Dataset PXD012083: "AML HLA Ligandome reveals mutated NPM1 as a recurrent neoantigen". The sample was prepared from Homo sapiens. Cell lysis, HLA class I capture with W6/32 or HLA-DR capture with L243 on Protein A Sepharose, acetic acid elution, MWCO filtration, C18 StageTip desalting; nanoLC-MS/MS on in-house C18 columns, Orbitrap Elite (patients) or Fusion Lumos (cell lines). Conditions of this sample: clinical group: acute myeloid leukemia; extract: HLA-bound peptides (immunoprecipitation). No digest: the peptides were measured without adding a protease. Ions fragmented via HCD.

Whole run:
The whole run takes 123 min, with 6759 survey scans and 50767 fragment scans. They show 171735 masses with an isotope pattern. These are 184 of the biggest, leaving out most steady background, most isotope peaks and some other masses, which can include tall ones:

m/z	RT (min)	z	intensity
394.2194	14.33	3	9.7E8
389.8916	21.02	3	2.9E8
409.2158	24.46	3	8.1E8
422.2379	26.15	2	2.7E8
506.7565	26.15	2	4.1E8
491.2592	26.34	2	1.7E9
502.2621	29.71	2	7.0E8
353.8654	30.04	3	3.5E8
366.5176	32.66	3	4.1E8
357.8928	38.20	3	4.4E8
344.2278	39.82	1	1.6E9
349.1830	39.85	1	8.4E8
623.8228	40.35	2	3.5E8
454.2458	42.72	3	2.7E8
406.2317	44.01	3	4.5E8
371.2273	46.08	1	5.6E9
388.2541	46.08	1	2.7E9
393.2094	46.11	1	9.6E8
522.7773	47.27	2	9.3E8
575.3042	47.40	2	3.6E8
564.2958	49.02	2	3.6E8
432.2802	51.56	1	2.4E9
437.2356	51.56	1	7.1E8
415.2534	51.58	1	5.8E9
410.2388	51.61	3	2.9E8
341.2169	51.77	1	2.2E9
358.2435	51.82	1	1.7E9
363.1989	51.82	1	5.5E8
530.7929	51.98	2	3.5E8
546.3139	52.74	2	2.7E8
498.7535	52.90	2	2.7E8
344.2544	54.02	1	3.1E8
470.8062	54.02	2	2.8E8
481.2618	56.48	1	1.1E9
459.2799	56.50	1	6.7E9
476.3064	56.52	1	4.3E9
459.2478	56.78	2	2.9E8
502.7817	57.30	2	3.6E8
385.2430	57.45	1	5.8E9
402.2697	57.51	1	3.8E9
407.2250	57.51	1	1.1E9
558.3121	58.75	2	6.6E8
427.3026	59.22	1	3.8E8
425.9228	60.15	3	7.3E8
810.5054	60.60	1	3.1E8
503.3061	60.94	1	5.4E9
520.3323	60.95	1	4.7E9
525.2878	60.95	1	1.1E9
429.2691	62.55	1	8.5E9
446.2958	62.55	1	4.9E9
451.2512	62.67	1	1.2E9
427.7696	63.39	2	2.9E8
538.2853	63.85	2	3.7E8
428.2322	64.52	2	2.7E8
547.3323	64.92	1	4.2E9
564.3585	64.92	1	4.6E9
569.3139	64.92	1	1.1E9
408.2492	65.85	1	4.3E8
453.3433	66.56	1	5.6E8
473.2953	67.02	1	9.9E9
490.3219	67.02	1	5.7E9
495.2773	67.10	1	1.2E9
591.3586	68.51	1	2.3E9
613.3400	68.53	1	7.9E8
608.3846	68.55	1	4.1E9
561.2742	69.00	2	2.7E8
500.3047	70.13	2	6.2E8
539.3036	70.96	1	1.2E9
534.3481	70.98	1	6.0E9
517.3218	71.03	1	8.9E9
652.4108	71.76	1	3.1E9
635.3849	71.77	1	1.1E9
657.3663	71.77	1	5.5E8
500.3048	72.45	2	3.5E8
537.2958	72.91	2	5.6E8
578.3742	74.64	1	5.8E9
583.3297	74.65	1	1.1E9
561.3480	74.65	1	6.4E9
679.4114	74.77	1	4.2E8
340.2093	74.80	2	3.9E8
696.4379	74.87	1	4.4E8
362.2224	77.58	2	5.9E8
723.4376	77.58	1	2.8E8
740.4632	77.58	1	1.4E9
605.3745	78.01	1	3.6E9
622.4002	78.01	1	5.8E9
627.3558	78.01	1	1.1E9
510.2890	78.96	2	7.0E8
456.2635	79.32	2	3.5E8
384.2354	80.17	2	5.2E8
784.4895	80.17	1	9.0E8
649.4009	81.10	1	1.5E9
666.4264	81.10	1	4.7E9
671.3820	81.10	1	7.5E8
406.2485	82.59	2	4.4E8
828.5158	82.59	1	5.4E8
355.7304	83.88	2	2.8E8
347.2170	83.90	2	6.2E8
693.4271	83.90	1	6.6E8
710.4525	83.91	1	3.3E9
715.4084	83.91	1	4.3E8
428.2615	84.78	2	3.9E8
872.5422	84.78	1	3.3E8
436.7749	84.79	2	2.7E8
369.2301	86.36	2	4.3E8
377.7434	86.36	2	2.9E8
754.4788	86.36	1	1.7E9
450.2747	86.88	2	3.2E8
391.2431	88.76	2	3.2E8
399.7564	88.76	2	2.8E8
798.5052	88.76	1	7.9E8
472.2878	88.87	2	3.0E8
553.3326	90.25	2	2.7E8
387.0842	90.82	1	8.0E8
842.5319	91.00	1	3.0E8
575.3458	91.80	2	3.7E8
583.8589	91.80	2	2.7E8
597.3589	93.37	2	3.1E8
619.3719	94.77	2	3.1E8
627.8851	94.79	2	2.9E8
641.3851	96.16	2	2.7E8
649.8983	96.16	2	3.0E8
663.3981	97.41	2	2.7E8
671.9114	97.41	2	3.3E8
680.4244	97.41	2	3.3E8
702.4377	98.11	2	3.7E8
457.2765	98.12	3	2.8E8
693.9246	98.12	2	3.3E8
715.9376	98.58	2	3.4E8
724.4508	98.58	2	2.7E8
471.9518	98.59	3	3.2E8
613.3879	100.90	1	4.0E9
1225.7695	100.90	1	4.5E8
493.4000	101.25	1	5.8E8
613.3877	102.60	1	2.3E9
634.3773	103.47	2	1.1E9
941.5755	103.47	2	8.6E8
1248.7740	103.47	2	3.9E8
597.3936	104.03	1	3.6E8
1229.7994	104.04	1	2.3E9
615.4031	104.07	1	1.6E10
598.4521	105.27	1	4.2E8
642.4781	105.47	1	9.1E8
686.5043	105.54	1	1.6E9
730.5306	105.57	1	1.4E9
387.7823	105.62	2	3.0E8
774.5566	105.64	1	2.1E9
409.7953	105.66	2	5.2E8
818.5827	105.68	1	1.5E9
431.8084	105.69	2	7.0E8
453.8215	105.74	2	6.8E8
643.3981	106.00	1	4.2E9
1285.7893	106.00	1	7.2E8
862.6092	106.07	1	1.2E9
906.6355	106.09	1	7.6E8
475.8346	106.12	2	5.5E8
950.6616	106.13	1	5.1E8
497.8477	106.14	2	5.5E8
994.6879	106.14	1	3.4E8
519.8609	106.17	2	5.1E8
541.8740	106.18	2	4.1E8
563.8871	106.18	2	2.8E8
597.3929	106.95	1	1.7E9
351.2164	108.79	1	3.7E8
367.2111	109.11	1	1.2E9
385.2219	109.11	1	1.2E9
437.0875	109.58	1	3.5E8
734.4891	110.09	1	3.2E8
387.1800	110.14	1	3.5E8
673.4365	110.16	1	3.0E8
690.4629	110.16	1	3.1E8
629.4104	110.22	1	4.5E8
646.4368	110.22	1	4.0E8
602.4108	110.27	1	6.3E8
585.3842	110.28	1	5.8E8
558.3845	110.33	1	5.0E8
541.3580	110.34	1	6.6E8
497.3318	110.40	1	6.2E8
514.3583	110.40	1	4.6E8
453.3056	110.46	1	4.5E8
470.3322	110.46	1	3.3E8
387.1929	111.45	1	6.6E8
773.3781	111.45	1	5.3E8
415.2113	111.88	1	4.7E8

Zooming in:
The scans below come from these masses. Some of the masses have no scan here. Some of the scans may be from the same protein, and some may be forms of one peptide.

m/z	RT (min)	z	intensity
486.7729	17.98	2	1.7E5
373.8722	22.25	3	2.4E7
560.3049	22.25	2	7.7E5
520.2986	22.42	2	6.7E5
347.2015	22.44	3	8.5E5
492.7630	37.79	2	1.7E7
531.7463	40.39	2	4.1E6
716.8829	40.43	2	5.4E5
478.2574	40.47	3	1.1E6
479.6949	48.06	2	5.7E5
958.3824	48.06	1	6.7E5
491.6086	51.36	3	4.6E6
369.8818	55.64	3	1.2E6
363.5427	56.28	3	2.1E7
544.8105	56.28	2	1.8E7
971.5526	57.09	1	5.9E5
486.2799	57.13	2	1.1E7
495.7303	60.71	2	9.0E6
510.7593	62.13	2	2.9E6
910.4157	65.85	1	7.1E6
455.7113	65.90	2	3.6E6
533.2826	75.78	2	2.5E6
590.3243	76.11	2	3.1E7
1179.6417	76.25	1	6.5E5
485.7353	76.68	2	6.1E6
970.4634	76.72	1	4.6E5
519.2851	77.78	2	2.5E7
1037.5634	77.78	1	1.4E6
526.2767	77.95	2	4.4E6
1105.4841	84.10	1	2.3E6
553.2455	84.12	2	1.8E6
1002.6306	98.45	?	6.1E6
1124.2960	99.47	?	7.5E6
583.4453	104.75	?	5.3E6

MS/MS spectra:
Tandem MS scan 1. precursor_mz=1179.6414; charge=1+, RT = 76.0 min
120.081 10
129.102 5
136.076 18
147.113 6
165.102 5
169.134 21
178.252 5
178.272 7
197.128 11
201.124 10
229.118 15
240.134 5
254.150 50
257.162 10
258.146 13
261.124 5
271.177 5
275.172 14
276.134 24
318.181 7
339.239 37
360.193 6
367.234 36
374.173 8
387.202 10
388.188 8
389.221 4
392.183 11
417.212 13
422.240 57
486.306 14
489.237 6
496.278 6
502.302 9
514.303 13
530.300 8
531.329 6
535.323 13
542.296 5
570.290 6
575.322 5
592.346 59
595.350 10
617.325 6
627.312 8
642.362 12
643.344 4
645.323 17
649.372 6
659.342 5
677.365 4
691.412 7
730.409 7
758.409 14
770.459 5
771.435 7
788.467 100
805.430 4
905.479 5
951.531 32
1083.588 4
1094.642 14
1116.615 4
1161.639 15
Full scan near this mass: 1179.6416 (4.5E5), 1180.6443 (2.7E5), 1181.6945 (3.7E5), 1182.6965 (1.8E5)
Sequence: EVYPVGIFQK
Confidence: 99%
Other contenders: none
Protein: Mitotic spindle assembly checkpoint protein MAD2B (MAD2L2, Q9UI95)
Fragment assignments: 120.081 imm(F); 129.102 y1-H2O+; 136.076 imm(Y); 147.113 y1+; 169.134 int PV-CO; 197.128 int PV; 201.124 a2+; 229.118 b2+; 254.150 int PVG; 257.162 y2-H2O+; 261.124 int YP; 275.172 y2+; 276.134 int FQ; 318.181 int GIF; 360.193 int VYP; 367.234 int PVGI; 389.221 int IFQ; 392.183 b3+; 417.212 int YPVG; 422.240 y3+; 489.237 b4+; 514.303 int PVGIF; 535.323 y4+; 570.290 b5-H2O+; 575.322 y5-NH3+; 592.346 y5+; 627.312 b6-H2O+; 642.362 int PVGIFQ; 645.323 b6+; 691.412 y6+; 730.409 a7+; 758.409 b7+; 771.435 y7-NH3+; 788.467 y7+; 905.479 b8+; 951.531 y8+; 1161.639 parent-H2O+

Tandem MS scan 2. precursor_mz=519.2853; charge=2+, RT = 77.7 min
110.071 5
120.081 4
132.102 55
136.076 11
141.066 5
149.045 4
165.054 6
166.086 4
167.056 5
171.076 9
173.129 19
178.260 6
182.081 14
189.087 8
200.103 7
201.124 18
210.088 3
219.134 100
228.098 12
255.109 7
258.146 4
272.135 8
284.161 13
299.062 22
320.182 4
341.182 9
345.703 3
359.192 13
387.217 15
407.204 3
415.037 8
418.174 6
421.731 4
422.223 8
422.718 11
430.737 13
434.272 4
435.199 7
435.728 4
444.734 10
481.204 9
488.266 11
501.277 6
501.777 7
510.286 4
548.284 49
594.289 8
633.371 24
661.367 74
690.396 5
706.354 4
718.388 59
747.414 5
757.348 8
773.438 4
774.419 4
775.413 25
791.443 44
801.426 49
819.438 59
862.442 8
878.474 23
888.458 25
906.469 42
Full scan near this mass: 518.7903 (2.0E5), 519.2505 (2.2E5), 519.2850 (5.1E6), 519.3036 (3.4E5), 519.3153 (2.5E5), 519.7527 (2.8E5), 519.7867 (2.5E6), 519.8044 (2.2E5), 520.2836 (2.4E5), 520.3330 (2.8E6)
Sequence: DRYLLGTSL
Confidence: 99%
Other contenders: none
Protein: Argininosuccinate synthase (ASS1, P00966)
Fragment assignments: 132.102 y1+; 136.076 imm(Y); 171.076 int TS-H2O; 189.087 int TS; 201.124 y2-H2O+; 219.134 y2+; 255.109 b2-NH3+; 272.135 b2+; 320.182 y3+; 359.192 y4-H2O+; 407.204 a3+; 418.174 b3-NH3+; 435.199 b3+; 444.734 b8-H2O++; 510.286 parent-H2O++; 548.284 b4+; 633.371 a5+; 661.367 b5+; 690.396 a6+; 718.388 b6+; 791.443 a7+; 801.426 b7-H2O+; 819.438 b7+; 878.474 a8+; 888.458 b8-H2O+; 906.469 b8+

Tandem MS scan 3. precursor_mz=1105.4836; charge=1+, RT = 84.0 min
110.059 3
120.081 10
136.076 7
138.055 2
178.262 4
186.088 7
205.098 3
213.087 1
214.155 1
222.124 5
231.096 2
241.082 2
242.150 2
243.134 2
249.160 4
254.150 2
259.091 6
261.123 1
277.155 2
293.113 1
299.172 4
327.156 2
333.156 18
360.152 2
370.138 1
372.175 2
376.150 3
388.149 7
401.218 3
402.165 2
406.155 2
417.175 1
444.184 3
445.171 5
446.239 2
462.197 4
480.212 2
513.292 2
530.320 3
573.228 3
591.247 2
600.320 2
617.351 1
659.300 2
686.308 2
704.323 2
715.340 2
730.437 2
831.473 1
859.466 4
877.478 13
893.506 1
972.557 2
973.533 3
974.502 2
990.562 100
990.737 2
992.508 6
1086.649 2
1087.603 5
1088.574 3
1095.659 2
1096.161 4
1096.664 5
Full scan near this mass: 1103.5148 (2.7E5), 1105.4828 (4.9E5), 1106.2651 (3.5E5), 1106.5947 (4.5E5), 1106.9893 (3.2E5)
Sequence: EEFGQLYGY
Confidence: 90%
Other contenders: none
Protein: Cathepsin W (CTSW, P56202)
Fragment assignments: 120.081 imm(F); 136.076 imm(Y); 231.096 a2+; 259.091 b2+; 402.165 y3+; 406.155 b3+; 445.171 b4-H2O+; 573.228 b5-H2O+; 591.247 b5+; 686.308 b6-H2O+; 704.323 b6+

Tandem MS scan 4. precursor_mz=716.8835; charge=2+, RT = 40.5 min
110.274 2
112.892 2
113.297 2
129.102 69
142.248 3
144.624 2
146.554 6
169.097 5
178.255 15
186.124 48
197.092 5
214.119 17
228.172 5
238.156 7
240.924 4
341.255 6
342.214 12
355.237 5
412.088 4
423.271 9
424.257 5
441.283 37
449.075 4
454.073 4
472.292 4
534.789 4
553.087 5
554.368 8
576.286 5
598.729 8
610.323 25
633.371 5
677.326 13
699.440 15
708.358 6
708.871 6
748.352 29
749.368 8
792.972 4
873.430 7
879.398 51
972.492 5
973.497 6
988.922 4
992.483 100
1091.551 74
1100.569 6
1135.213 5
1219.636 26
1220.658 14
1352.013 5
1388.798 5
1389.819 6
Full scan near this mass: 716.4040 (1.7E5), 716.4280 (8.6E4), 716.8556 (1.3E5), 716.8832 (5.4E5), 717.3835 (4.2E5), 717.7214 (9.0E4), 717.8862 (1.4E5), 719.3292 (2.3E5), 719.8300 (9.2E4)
Sequence: NVKVIMATNRADT
Confidence: 98%
Other contenders: none
Protein: 26S proteasome regulatory subunit 6B (PSMC4, P43686)
Fragment assignments: 186.124 a2+; 197.092 b2-NH3+; 214.119 b2+; 228.172 int VK; 341.255 int KVI; 342.214 b3+; 423.271 b4-H2O+; 424.257 b4-NH3+; 441.283 b4+; 472.292 int KVIM; 554.368 b5+; 610.323 y11++; 677.326 y6+; 748.352 y7+; 879.398 y8+; 992.483 y9+; 1091.551 y10+; 1219.636 y11+

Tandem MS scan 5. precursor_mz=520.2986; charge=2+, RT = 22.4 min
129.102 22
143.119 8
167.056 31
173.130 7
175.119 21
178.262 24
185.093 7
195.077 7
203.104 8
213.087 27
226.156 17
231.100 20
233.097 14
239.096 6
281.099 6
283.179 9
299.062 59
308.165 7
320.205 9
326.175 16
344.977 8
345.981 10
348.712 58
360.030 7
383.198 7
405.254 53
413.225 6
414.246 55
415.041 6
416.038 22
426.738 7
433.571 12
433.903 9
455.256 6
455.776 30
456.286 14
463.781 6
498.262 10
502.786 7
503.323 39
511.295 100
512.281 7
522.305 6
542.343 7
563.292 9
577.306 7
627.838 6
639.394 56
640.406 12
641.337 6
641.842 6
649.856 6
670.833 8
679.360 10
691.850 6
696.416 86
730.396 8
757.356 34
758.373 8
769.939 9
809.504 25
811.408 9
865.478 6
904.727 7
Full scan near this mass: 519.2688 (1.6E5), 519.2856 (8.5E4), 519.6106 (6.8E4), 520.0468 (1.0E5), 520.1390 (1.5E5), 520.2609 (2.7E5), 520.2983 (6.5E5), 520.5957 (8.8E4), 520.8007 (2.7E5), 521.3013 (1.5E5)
Sequence: ETLGPKPAAR
Confidence: 99%
Other contenders: none
Protein: Forkhead box protein M1 (FOXM1, Q08050)
Fragment assignments: 175.119 y1+; 203.104 a2+; 213.087 b2-H2O+; 226.156 int PK; 231.100 b2+; 283.179 int GPK; 320.205 y6++; 326.175 b3-H2O+; 348.712 y7++; 383.198 b4-H2O+; 405.254 y8++; 414.246 y4+; 455.776 y9++; 498.262 b5+; 511.295 parent-H2O++; 542.343 y5+; 639.394 y6+; 696.416 y7+; 809.504 y8+; 865.478 b9+

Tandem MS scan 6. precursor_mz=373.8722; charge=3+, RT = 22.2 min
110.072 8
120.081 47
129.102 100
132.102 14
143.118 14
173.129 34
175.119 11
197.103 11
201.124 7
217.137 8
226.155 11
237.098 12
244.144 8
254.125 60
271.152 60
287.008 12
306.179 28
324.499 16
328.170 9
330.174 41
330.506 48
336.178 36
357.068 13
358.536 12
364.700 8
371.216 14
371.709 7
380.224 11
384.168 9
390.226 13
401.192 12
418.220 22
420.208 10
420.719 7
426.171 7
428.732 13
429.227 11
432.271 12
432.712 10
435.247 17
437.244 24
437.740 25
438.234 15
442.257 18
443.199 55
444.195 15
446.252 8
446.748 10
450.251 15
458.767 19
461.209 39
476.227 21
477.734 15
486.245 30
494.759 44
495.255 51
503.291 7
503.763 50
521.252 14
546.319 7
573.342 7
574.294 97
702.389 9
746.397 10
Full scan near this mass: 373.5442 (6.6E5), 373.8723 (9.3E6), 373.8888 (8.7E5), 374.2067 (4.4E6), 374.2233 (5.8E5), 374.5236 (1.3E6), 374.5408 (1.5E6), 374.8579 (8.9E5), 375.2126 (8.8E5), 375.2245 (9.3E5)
Sequence: NRFKGRNDL
Confidence: 99%
Other contenders: none
Protein: Argininosuccinate synthase (ASS1, P00966)
Fragment assignments: 120.081 imm(F); 132.102 y1+; 254.125 b2-NH3+; 271.152 b2+; 371.216 b6-H2O++; 371.709 b6-NH3++; 380.224 b6++; 390.226 a3+; 401.192 b3-NH3+; 418.220 b3+; 428.732 b7-NH3++; 432.271 int RFK; 437.244 b7++; 443.199 int GRND; 486.245 b8-NH3++; 494.759 b8++; 503.291 y8++; 546.319 b4+; 574.294 y5+; 702.389 y6+

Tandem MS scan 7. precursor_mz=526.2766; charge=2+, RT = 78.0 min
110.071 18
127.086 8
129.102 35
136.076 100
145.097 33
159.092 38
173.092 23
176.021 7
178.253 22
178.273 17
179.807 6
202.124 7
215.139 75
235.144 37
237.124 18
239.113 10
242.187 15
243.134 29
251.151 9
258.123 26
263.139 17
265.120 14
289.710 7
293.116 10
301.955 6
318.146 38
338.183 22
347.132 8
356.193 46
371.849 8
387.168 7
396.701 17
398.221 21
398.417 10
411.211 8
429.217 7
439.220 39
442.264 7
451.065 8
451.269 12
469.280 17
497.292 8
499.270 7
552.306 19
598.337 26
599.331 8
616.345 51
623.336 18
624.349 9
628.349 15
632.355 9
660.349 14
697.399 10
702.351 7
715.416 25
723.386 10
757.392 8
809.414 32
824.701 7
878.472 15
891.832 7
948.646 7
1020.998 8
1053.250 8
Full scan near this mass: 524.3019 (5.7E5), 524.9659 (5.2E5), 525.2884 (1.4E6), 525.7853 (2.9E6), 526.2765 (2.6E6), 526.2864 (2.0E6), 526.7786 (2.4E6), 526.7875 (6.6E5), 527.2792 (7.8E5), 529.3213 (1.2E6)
Sequence: LEWAIKEY
Confidence: 95%
Other contenders: none
Protein: Friend leukemia integration 1 transcription factor (FLI1, Q01543)
Fragment assignments: 136.076 imm(Y); 159.092 imm(W); 215.139 a2+; 243.134 b2+; 293.116 y2-H2O+; 387.168 int EWA; 396.701 y6-NH3++; 411.211 b3-H2O+; 429.217 b3+; 439.220 y3+; 442.264 int AIKE; 552.306 y4+; 623.336 y5+; 809.414 y6+
Looks chimeric with: ATYVFLHTV, 2+, precursor 525.78. Ions: 173.092 b2+; 356.193 y3+; 469.280 y4+; 616.345 y5+; 715.416 y6+; 878.472 y7+

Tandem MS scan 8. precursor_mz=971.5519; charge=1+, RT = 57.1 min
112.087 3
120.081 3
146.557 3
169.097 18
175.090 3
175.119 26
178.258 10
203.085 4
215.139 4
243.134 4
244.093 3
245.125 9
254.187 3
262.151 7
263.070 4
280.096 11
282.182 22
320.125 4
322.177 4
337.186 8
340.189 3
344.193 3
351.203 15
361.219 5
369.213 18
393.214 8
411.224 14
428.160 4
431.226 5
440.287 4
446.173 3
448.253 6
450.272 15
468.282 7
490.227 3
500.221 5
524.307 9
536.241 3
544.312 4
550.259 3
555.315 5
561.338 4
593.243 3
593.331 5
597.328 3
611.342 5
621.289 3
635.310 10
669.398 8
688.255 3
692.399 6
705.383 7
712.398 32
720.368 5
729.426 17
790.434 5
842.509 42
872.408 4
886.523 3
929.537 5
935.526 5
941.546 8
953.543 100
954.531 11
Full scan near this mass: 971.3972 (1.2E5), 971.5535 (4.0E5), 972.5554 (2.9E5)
Sequence: EIPALSVSR
Confidence: 99%
Other contenders: none
Protein: 26S proteasome regulatory subunit 6B (PSMC4, P43686)
Fragment assignments: 112.087 imm(R-NH3); 169.097 int PA; 175.119 y1+; 215.139 a2+; 243.134 b2+; 262.151 y2+; 282.182 int IPA; 340.189 b3+; 361.219 y3+; 369.213 int PALS; 393.214 b4-H2O+; 411.224 b4+; 431.226 y4-NH3+; 448.253 y4+; 468.282 int PALSV; 524.307 b5+; 544.312 y5-NH3+; 555.315 int PALSVS; 561.338 y5+; 593.331 b6-H2O+; 611.342 b6+; 692.399 b7-H2O+; 712.398 y7-NH3+; 729.426 y7+; 842.509 y8+; 953.543 parent-H2O+; 954.531 parent-NH3+

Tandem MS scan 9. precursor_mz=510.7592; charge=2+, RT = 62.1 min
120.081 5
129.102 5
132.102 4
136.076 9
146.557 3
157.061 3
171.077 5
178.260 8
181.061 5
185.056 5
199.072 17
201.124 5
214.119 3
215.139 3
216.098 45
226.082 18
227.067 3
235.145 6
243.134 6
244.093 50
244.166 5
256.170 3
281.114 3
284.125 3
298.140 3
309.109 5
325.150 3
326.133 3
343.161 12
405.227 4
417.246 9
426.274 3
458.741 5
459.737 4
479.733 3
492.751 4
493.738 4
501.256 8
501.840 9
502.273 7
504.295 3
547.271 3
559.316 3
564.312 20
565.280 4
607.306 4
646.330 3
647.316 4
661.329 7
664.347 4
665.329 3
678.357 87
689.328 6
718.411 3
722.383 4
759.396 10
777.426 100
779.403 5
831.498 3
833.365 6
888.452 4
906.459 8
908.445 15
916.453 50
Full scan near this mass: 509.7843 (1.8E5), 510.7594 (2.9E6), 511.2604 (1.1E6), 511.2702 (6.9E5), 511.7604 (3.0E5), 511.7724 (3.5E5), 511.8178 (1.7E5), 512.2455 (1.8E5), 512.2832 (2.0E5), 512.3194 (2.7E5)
Sequence: NEVNFREI
Confidence: 99%
Other contenders: none
Protein: Elongin-C (ELOC, Q15369)
Fragment assignments: 120.081 imm(F); 132.102 y1+; 214.119 int VN; 216.098 a2+; 226.082 b2-H2O+; 227.067 b2-NH3+; 243.134 y2-H2O+; 244.093 b2+; 325.150 b3-H2O+; 326.133 b3-NH3+; 343.161 b3+; 417.246 y3+; 564.312 y4+; 661.329 y5-NH3+; 678.357 y5+; 777.426 y6+; 888.452 y7-H2O+; 906.459 y7+

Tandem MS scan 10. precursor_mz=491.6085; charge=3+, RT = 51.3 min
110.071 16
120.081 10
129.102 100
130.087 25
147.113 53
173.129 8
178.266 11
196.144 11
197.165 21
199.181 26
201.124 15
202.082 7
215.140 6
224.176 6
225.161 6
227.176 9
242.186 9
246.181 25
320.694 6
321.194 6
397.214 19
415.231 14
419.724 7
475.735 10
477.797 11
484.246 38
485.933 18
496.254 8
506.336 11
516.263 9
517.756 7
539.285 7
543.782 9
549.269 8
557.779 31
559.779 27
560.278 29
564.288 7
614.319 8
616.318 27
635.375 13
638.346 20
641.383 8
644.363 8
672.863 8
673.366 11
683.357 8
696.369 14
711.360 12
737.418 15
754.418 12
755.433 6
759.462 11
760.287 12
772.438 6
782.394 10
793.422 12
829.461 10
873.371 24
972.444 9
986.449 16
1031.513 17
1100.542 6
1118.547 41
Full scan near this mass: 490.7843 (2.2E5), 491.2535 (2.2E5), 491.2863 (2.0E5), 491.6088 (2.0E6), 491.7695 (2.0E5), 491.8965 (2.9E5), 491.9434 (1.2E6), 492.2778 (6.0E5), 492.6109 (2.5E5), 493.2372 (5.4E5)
Sequence: KLISSDGHEFIVK
Confidence: 99%
Other contenders: none
Protein: Elongin-C (ELOC, Q15369)
Fragment assignments: 110.071 imm(H); 120.081 imm(F); 129.102 y1-H2O+; 130.087 y1-NH3+; 147.113 y1+; 173.129 int IS-CO; 199.181 int LI-CO; 201.124 int IS; 224.176 b2-H2O+; 225.161 b2-NH3+; 227.176 int LI; 242.186 b2+; 246.181 y2+; 415.231 y7++; 419.724 b8++; 475.735 b9-NH3++; 484.246 b9++; 485.933 parent-NH3+++; 506.336 y4+; 516.263 y9++; 549.269 b10-NH3++; 557.779 b10++; 559.779 y10++; 560.278 y10++ isotope; 614.319 b11++; 616.318 y11++; 635.375 y5+; 644.363 b6+; 672.863 y12++; 673.366 y12++ isotope; 754.418 y6-H2O+; 772.438 y6+; 829.461 y7+; 1031.513 y9+; 1100.542 y10-H2O+; 1118.547 y10+

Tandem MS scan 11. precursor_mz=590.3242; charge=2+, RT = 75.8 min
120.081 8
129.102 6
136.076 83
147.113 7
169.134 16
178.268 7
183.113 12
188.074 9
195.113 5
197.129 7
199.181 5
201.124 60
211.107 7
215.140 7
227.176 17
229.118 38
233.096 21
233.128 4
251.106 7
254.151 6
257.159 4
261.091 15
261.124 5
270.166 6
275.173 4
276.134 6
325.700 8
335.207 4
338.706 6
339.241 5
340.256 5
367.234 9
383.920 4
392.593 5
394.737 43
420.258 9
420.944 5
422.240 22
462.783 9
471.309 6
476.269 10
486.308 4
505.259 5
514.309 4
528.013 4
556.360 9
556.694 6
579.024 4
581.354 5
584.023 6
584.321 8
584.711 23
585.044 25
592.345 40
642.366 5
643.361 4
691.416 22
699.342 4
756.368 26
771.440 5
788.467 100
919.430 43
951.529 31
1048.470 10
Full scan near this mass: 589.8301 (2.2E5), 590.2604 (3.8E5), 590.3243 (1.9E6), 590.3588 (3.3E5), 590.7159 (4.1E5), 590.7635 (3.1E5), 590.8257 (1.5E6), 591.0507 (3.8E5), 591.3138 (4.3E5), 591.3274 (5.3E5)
Same neutral mass as scan 1, in a different charge state and at about the same time. The peaks in common include scan 1's b2+, y1+, y2+, y3+, y5+, y6+, y7+ and y8+.
Sequence: EVYPVGIFQK
Confidence: 99%
Other contenders: none
Protein: Mitotic spindle assembly checkpoint protein MAD2B (MAD2L2, Q9UI95)
Fragment assignments: 120.081 imm(F); 129.102 y1-H2O+; 136.076 imm(Y); 147.113 y1+; 169.134 int PV-CO; 197.129 int PV; 201.124 a2+; 211.107 b2-H2O+; 229.118 b2+; 233.128 int YP-CO; 254.151 int PVG; 257.159 y2-H2O+; 261.124 int YP; 275.173 y2+; 276.134 int FQ; 367.234 int PVGI; 394.737 y7++; 422.240 y3+; 476.269 y8++; 592.345 y5+; 691.416 y6+; 771.440 y7-NH3+; 788.467 y7+; 951.529 y8+

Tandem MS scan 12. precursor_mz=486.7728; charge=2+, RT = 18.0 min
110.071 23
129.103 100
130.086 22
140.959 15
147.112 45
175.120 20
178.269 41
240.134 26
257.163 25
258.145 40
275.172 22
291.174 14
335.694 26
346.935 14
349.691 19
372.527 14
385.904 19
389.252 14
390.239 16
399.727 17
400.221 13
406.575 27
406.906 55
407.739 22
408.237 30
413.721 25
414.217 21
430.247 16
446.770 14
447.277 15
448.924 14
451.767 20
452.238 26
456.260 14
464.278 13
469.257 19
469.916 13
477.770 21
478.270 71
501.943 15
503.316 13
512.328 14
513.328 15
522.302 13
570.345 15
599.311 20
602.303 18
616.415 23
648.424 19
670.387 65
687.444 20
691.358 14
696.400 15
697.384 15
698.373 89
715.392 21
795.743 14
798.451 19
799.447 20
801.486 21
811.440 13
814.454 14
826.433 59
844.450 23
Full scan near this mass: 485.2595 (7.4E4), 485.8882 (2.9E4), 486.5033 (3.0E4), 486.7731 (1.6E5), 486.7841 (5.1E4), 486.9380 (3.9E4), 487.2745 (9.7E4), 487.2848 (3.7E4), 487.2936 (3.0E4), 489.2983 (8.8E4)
Sequence: no confident match

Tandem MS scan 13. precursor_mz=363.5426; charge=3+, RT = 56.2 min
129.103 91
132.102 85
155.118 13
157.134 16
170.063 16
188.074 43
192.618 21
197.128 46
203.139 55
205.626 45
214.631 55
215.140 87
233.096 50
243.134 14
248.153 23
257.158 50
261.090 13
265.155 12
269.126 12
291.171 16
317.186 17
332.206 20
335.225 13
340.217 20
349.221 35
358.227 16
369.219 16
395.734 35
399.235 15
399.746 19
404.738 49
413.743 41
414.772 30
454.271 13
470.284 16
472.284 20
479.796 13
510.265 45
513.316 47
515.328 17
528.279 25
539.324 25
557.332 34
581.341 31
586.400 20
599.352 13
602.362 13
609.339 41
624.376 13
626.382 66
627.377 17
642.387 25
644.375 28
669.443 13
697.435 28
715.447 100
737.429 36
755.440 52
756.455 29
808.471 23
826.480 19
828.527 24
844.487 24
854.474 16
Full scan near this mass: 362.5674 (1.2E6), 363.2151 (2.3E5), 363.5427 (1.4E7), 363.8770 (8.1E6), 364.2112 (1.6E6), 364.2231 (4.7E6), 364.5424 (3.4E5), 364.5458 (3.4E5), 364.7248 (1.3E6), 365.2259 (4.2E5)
Sequence: MELERVKAL
Confidence: 95%
Other contenders: EMLEKIGRL (prob. 5%)
The fragments do not clearly separate these candidates.
Protein: Bifunctional apoptosis regulator (BFAR, Q9NZS9)
Fragment assignments for the first candidate: 132.102 y1+; 203.139 y2+; 233.096 a2+; 261.090 b2+; 349.221 y6-H2O++; 358.227 y6++; 399.235 int LER; 414.772 y7++; 470.284 y8-H2O++; 513.316 int ERVK; 528.279 int ELER; 586.400 y5+; 697.435 y6-H2O+; 715.447 y6+; 828.527 y7+

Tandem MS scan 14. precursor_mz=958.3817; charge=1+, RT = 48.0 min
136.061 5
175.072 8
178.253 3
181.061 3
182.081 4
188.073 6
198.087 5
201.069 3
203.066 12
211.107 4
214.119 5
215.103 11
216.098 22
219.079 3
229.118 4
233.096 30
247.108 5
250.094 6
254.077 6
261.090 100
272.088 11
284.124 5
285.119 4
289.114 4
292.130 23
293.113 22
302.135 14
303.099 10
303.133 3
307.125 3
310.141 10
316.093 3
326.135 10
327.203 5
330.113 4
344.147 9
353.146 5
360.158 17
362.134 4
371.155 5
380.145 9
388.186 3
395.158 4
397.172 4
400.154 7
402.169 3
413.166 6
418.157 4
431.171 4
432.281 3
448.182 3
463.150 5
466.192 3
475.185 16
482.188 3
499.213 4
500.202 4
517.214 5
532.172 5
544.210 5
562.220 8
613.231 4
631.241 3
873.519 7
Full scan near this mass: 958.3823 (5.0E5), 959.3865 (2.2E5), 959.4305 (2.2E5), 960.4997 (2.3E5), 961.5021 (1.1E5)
Sequence: MEVDSSQY
Confidence: 99%
Other contenders: none
Protein: Serine/threonine-protein kinase Nek9 (NEK9, Q8TD19)
Fragment assignments: 182.081 y1+; 233.096 a2+; 261.090 b2+; 284.124 int VDS-H2O; 285.119 int SSQ-H2O; 292.130 y2-H2O+; 302.135 int VDS; 303.133 int SSQ; 310.141 y2+; 326.135 int EVD-H2O; 344.147 int EVD; 360.158 b3+; 397.172 y3+; 418.157 int DSSQ; 466.192 y4-H2O+; 475.185 b4+; 544.210 b5-H2O+; 562.220 b5+; 631.241 b6-H2O+

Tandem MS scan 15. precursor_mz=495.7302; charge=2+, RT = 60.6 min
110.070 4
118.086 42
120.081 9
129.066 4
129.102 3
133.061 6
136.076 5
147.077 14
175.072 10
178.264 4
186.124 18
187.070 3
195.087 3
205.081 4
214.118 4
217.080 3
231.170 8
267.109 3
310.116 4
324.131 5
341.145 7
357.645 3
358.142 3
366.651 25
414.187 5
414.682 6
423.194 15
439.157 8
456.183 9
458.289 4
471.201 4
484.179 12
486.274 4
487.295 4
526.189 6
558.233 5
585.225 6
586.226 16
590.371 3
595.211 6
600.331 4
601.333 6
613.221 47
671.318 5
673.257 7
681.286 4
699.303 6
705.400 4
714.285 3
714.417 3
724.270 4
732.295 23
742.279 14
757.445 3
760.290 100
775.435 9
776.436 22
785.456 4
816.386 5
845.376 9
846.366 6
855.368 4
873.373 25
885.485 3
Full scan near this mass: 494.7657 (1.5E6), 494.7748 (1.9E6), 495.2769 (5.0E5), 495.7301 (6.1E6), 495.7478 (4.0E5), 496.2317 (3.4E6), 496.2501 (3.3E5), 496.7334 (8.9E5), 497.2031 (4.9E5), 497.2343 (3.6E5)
Sequence: SSDGHEFIV
Confidence: 99%
Other contenders: none
Protein: Elongin-C (ELOC, Q15369)
Fragment assignments: 110.070 imm(H); 118.086 y1+; 120.081 imm(F); 147.077 a2+; 175.072 b2+; 195.087 int GH; 231.170 y2+; 267.109 int HE; 310.116 int DGH; 324.131 int GHE; 439.157 int DGHE; 456.183 a5+; 471.201 int GHEF; 484.179 b5+; 585.225 a6+; 595.211 b6-H2O+; 613.221 b6+; 732.295 a7+; 742.279 b7-H2O+; 760.290 b7+; 816.386 y7+; 845.376 a8+; 855.368 b8-H2O+; 873.373 b8+

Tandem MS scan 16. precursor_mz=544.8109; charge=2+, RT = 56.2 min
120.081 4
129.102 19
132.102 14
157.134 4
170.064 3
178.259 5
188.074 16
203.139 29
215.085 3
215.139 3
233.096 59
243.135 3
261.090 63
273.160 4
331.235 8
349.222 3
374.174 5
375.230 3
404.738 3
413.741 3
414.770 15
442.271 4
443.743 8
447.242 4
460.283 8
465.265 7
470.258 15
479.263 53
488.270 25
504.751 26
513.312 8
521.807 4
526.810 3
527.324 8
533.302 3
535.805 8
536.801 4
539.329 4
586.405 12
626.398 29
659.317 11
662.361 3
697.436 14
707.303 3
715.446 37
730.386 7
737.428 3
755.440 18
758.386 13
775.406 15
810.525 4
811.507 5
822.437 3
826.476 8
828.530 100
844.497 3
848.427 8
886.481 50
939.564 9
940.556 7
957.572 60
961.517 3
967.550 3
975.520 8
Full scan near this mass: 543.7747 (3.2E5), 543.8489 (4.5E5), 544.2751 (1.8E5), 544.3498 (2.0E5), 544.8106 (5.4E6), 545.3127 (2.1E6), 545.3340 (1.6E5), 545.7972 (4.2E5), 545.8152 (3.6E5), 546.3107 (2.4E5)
The same neutral mass as scan 13, in a different charge state and at about the same time. The peaks in common include that scan's b2+, y1+, y2+, y5+, y6+, y7+ and y7++.
Sequence: MELERVKAL
Confidence: 99%
Other contenders: none
Protein: Bifunctional apoptosis regulator (BFAR, Q9NZS9)
Fragment assignments: 132.102 y1+; 203.139 y2+; 215.139 int EL-CO; 233.096 a2+; 243.135 int EL; 261.090 b2+; 331.235 y3+; 349.222 y6-H2O++; 374.174 b3+; 414.770 y7++; 443.743 b7++; 470.258 b8-H2O++; 479.263 b8++; 513.312 int ERVK; 535.805 parent-H2O++; 586.405 y5+; 659.317 b5+; 697.436 y6-H2O+; 715.446 y6+; 758.386 b6+; 810.525 y7-H2O+; 811.507 y7-NH3+; 828.530 y7+; 886.481 b7+; 939.564 y8-H2O+; 957.572 y8+

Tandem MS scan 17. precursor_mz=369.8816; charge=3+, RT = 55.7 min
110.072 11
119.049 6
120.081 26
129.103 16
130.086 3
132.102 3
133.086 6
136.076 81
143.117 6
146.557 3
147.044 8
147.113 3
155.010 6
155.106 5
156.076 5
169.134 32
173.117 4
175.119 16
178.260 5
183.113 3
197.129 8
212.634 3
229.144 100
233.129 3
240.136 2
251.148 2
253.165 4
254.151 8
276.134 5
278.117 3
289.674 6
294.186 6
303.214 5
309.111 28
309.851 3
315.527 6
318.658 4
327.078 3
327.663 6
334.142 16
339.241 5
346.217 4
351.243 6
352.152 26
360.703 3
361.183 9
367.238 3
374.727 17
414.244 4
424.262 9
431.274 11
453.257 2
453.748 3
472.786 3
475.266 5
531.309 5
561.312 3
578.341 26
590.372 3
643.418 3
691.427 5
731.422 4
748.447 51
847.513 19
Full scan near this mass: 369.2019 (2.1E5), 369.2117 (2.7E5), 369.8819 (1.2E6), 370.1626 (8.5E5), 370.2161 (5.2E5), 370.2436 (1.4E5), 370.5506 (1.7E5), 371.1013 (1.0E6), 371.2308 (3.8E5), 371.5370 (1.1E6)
Sequence: YPVGIFQKR
Confidence: 99%
Other contenders: none
Protein: Mitotic spindle assembly checkpoint protein MAD2B (MAD2L2, Q9UI95)
Fragment assignments: 120.081 imm(F); 136.076 imm(Y); 169.134 int PV-CO; 175.119 y1+; 197.129 int PV; 233.129 a2+; 254.151 int PVG; 276.134 int FQ; 289.674 y4++; 303.214 y2+; 315.527 y8+++; 346.217 y5++; 367.238 int PVGI; 374.727 y6++; 414.244 y3-NH3+; 424.262 y7++; 431.274 y3+; 472.786 y8++; 561.312 y4-NH3+; 578.341 y4+; 691.427 y5+; 731.422 y6-NH3+; 748.447 y6+; 847.513 y7+

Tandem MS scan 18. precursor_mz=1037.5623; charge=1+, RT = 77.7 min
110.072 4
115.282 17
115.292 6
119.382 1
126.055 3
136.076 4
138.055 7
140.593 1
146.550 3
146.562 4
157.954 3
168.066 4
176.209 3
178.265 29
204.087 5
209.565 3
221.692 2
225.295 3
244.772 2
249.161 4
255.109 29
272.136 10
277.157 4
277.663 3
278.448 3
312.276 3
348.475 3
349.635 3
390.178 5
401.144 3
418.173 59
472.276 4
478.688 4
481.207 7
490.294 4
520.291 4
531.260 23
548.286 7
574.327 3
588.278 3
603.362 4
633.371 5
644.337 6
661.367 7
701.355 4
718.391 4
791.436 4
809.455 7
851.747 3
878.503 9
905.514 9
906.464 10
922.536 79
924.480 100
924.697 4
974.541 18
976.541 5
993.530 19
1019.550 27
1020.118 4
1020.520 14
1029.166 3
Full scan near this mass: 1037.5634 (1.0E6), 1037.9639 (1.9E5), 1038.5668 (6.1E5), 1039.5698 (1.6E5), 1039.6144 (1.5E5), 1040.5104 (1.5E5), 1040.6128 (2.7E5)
The same neutral mass as scan 2, at another charge and at about the same time. The peaks in common include that scan's b2+, b4+, b5+, b6+ and b8+.
Sequence: DRYLLGTSL
Confidence: 99%
Other contenders: none
Protein: Argininosuccinate synthase (ASS1, P00966)
Fragment assignments: 136.076 imm(Y); 272.136 b2+; 472.276 y5-H2O+; 490.294 y5+; 520.291 a4+; 531.260 b4-NH3+; 548.286 b4+; 603.362 y6+; 633.371 a5+; 644.337 b5-NH3+; 661.367 b5+; 701.355 b6-NH3+; 718.391 b6+; 905.514 y8-NH3+; 906.464 b8+; 922.536 y8+; 1019.550 parent-H2O+; 1020.520 parent-NH3+

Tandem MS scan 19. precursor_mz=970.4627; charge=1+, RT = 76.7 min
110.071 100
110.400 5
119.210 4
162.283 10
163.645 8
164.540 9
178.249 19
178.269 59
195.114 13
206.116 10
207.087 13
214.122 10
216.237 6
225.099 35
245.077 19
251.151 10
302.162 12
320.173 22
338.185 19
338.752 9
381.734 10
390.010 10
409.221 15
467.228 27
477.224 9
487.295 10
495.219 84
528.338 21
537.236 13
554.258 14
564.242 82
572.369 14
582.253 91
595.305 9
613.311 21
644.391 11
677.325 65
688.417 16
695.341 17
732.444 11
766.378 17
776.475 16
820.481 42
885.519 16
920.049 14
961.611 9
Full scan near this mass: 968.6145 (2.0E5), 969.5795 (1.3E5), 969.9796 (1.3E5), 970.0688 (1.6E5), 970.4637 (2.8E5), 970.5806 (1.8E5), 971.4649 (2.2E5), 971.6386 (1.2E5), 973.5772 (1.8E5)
Sequence: DEIHSIAW
Confidence: 99%
Other contenders: none
Protein: Gem-associated protein 5 (GEMIN5, Q8TEQ6)
Fragment assignments: 110.071 imm(H); 207.087 int HS-H2O; 225.099 int HS; 245.077 b2+; 251.151 int IH; 320.173 int IHS-H2O; 338.185 int IHS; 409.221 int HSIA; 467.228 a4+; 495.219 b4+; 554.258 a5+; 564.242 b5-H2O+; 582.253 b5+; 595.305 y5-H2O+; 613.311 y5+; 677.325 b6-H2O+; 695.341 b6+; 766.378 b7+

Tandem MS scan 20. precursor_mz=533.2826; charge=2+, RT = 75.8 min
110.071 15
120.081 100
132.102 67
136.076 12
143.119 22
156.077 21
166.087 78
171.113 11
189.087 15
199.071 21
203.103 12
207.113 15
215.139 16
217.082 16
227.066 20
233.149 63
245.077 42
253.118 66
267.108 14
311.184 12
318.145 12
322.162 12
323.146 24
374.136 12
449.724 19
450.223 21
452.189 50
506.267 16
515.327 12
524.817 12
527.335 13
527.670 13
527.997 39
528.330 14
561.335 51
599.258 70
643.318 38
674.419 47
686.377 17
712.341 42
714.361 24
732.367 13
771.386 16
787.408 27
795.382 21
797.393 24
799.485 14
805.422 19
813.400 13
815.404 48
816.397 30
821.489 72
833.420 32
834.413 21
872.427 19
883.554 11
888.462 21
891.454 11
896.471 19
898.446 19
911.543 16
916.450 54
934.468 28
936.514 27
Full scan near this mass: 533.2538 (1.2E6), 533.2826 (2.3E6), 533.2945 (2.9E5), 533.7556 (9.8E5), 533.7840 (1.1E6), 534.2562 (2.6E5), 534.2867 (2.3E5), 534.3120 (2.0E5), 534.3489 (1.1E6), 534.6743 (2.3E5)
Sequence: EDFLRATTL
Confidence: 99%
Other contenders: none
Protein: Friend leukemia integration 1 transcription factor (FLI1, Q01543)
Fragment assignments: 120.081 imm(F); 132.102 y1+; 203.103 int TT; 215.139 y2-H2O+; 217.082 a2+; 227.066 b2-H2O+; 233.149 y2+; 245.077 b2+; 322.162 b5-H2O++; 374.136 b3-H2O+; 561.335 y5+; 643.318 b5-H2O+; 674.419 y6+; 714.361 b6-H2O+; 732.367 b6+; 805.422 a7+; 815.404 b7-H2O+; 821.489 y7+; 833.420 b7+; 916.450 b8-H2O+; 934.468 b8+; 936.514 y8+
Looks chimeric with: NAHEFITSF, 2+, precursor 533.25. Ions: 166.087 y1+; 253.118 y2+; 323.146 b3+; 452.189 b4+; 599.258 b5+; 712.341 b6+

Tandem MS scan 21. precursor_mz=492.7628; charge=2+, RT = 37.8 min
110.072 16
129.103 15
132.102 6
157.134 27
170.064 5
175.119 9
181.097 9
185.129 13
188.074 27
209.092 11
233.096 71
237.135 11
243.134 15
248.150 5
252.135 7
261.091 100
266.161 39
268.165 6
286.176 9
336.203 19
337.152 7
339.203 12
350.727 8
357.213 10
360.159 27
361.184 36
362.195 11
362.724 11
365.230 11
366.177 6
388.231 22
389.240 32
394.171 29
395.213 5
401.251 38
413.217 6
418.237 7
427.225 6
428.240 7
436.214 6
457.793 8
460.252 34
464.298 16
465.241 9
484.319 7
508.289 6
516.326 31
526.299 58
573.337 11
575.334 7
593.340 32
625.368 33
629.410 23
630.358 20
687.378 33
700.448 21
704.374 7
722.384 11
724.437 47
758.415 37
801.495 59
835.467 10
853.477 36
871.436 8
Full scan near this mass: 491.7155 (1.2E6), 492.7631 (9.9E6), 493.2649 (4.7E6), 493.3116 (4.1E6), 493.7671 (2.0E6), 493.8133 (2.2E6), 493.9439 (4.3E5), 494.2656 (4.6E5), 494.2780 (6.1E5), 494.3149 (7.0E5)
Sequence: MEVVHKEL
Confidence: 99%
Other contenders: none
Protein: Protein downstream neighbor of Son (DONSON, Q9NYP3)
Fragment assignments: 110.072 imm(H); 132.102 y1+; 233.096 a2+; 243.134 y2-H2O+; 261.091 b2+; 336.203 int VVH; 360.159 b3+; 362.724 y6++; 365.230 int VHK; 389.240 y3+; 418.237 y7-H2O++; 464.298 int VVHK; 508.289 y4-H2O+; 526.299 y4+; 625.368 y5+; 724.437 y6+; 835.467 y7-H2O+; 853.477 y7+

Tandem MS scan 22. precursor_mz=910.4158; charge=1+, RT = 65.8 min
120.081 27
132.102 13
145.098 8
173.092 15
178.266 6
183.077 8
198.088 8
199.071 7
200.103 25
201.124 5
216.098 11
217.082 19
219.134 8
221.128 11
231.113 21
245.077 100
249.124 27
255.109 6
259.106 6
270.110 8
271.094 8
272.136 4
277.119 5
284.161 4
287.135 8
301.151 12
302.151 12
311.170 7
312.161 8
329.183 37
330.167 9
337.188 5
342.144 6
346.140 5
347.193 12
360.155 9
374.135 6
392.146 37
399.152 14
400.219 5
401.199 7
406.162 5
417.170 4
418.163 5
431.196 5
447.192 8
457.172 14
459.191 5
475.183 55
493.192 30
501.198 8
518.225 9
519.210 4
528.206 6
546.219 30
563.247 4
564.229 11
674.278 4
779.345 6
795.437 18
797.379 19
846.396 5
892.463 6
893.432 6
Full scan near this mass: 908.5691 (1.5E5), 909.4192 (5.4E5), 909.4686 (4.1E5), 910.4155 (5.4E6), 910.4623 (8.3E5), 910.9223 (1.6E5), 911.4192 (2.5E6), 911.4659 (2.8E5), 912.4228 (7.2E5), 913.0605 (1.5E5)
Sequence: DEFTAQSI
Confidence: 99%
Other contenders: none
Protein: RAC-beta serine/threonine-protein kinase (AKT2, P31751)
Fragment assignments: 120.081 imm(F); 132.102 y1+; 145.098 int TA-CO; 173.092 int TA; 198.088 int QS-H2O; 200.103 int AQ; 201.124 y2-H2O+; 216.098 int QS; 217.082 a2+; 219.134 y2+; 221.128 int FT-CO; 231.113 int FT-H2O; 245.077 b2+; 249.124 int FT; 259.106 int EF-H2O; 277.119 int EF; 287.135 int AQS; 301.151 int TAQ; 329.183 y3-H2O+; 347.193 y3+; 392.146 b3+; 400.219 y4-H2O+; 401.199 y4-NH3+; 475.183 b4-H2O+; 493.192 b4+; 546.219 b5-H2O+; 564.229 b5+; 674.278 b6-H2O+

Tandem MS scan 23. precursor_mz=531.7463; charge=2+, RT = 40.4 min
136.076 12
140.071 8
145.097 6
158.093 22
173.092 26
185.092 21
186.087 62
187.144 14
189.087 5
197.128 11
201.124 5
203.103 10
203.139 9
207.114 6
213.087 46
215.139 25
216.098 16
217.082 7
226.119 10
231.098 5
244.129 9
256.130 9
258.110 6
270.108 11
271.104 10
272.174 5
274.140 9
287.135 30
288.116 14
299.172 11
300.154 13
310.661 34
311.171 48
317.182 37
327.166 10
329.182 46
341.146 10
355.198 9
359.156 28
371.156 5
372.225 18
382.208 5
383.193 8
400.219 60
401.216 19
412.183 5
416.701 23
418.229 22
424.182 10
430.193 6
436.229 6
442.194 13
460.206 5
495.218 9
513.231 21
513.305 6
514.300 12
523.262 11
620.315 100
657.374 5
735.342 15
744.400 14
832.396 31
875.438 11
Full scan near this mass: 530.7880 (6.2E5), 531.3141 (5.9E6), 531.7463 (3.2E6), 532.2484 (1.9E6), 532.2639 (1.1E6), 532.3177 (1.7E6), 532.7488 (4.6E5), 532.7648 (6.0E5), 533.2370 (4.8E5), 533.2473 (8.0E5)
Sequence: ETPDPSGGFR
Confidence: 95%
Other contenders: none
Protein: Serine/threonine-protein kinase Nek9 (NEK9, Q8TD19)
Fragment assignments: 158.093 y1-NH3+; 203.103 a2+; 213.087 b2-H2O+; 231.098 b2+; 300.154 a3+; 310.661 y6++; 416.701 y8++; 436.229 y4+; 523.262 y5+; 620.315 y6+; 735.342 y7+; 832.396 y8+

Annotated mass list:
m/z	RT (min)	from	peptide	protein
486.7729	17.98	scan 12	unassigned	-
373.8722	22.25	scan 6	NRFKGRNDL	ASS1
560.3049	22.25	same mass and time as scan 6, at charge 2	NRFKGRNDL	ASS1
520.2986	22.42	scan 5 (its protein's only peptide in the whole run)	ETLGPKPAAR	FOXM1 (rests on one peptide)
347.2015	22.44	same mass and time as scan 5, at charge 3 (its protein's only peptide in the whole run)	ETLGPKPAAR	FOXM1 (rests on one peptide)
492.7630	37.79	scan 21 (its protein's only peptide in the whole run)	MEVVHKEL	DONSON (rests on one peptide)
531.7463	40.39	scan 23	ETPDPSGGFR	NEK9
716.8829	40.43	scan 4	NVKVIMATNRADT	PSMC4
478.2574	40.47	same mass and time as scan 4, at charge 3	NVKVIMATNRADT	PSMC4
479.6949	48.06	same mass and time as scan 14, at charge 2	MEVDSSQY	NEK9
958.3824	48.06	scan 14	MEVDSSQY	NEK9
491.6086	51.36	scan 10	KLISSDGHEFIVK	ELOC
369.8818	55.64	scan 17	YPVGIFQKR	MAD2L2
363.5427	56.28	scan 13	MELERVKAL	BFAR
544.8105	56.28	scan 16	MELERVKAL	BFAR
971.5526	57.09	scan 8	EIPALSVSR	PSMC4
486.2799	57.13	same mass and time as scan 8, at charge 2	EIPALSVSR	PSMC4
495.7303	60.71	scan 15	SSDGHEFIV	ELOC
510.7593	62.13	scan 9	NEVNFREI	ELOC
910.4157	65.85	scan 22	DEFTAQSI	AKT2
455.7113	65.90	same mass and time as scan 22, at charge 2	DEFTAQSI	AKT2
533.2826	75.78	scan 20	EDFLRATTL	FLI1
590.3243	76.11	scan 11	EVYPVGIFQK	MAD2L2
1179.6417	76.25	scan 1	EVYPVGIFQK	MAD2L2
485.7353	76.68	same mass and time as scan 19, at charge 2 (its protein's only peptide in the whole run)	DEIHSIAW	GEMIN5 (rests on one peptide)
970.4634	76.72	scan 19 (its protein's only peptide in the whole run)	DEIHSIAW	GEMIN5 (rests on one peptide)
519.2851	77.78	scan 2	DRYLLGTSL	ASS1
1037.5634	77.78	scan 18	DRYLLGTSL	ASS1
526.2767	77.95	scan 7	LEWAIKEY	FLI1
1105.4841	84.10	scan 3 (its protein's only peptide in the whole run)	EEFGQLYGY	CTSW (rests on one peptide)
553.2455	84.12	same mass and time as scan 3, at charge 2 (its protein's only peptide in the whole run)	EEFGQLYGY	CTSW (rests on one peptide)
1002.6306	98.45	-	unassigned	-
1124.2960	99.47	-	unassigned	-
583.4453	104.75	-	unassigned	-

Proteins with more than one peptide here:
- Scans 1, 11 and 17: 2 peptides of Mitotic spindle assembly checkpoint protein MAD2B (MAD2L2, Q9UI95). These scans cover residues 35-45 of its 211 residues.
- Scans 2, 6 and 18: 2 peptides of Argininosuccinate synthase (ASS1, P00966). These scans cover residues 85-93 and 152-160 of its 412 residues.
- Scans 4 and 8: 2 peptides of 26S proteasome regulatory subunit 6B (PSMC4, P43686). These scans cover residues 14-22 and 304-316 of its 418 residues.
- Scans 7 and 20: 2 peptides of Friend leukemia integration 1 transcription factor (FLI1, Q01543). These scans cover residues 142-149 and 173-181 of its 452 residues.
- Scans 9, 10 and 15: 3 peptides of Elongin-C (ELOC, Q15369). These scans cover residues 20-32 and 58-65 of its 112 residues.
- Scans 14 and 23: 2 peptides of Serine/threonine-protein kinase Nek9 (NEK9, Q8TD19). These scans cover residues 270-277 and 770-779 of its 979 residues.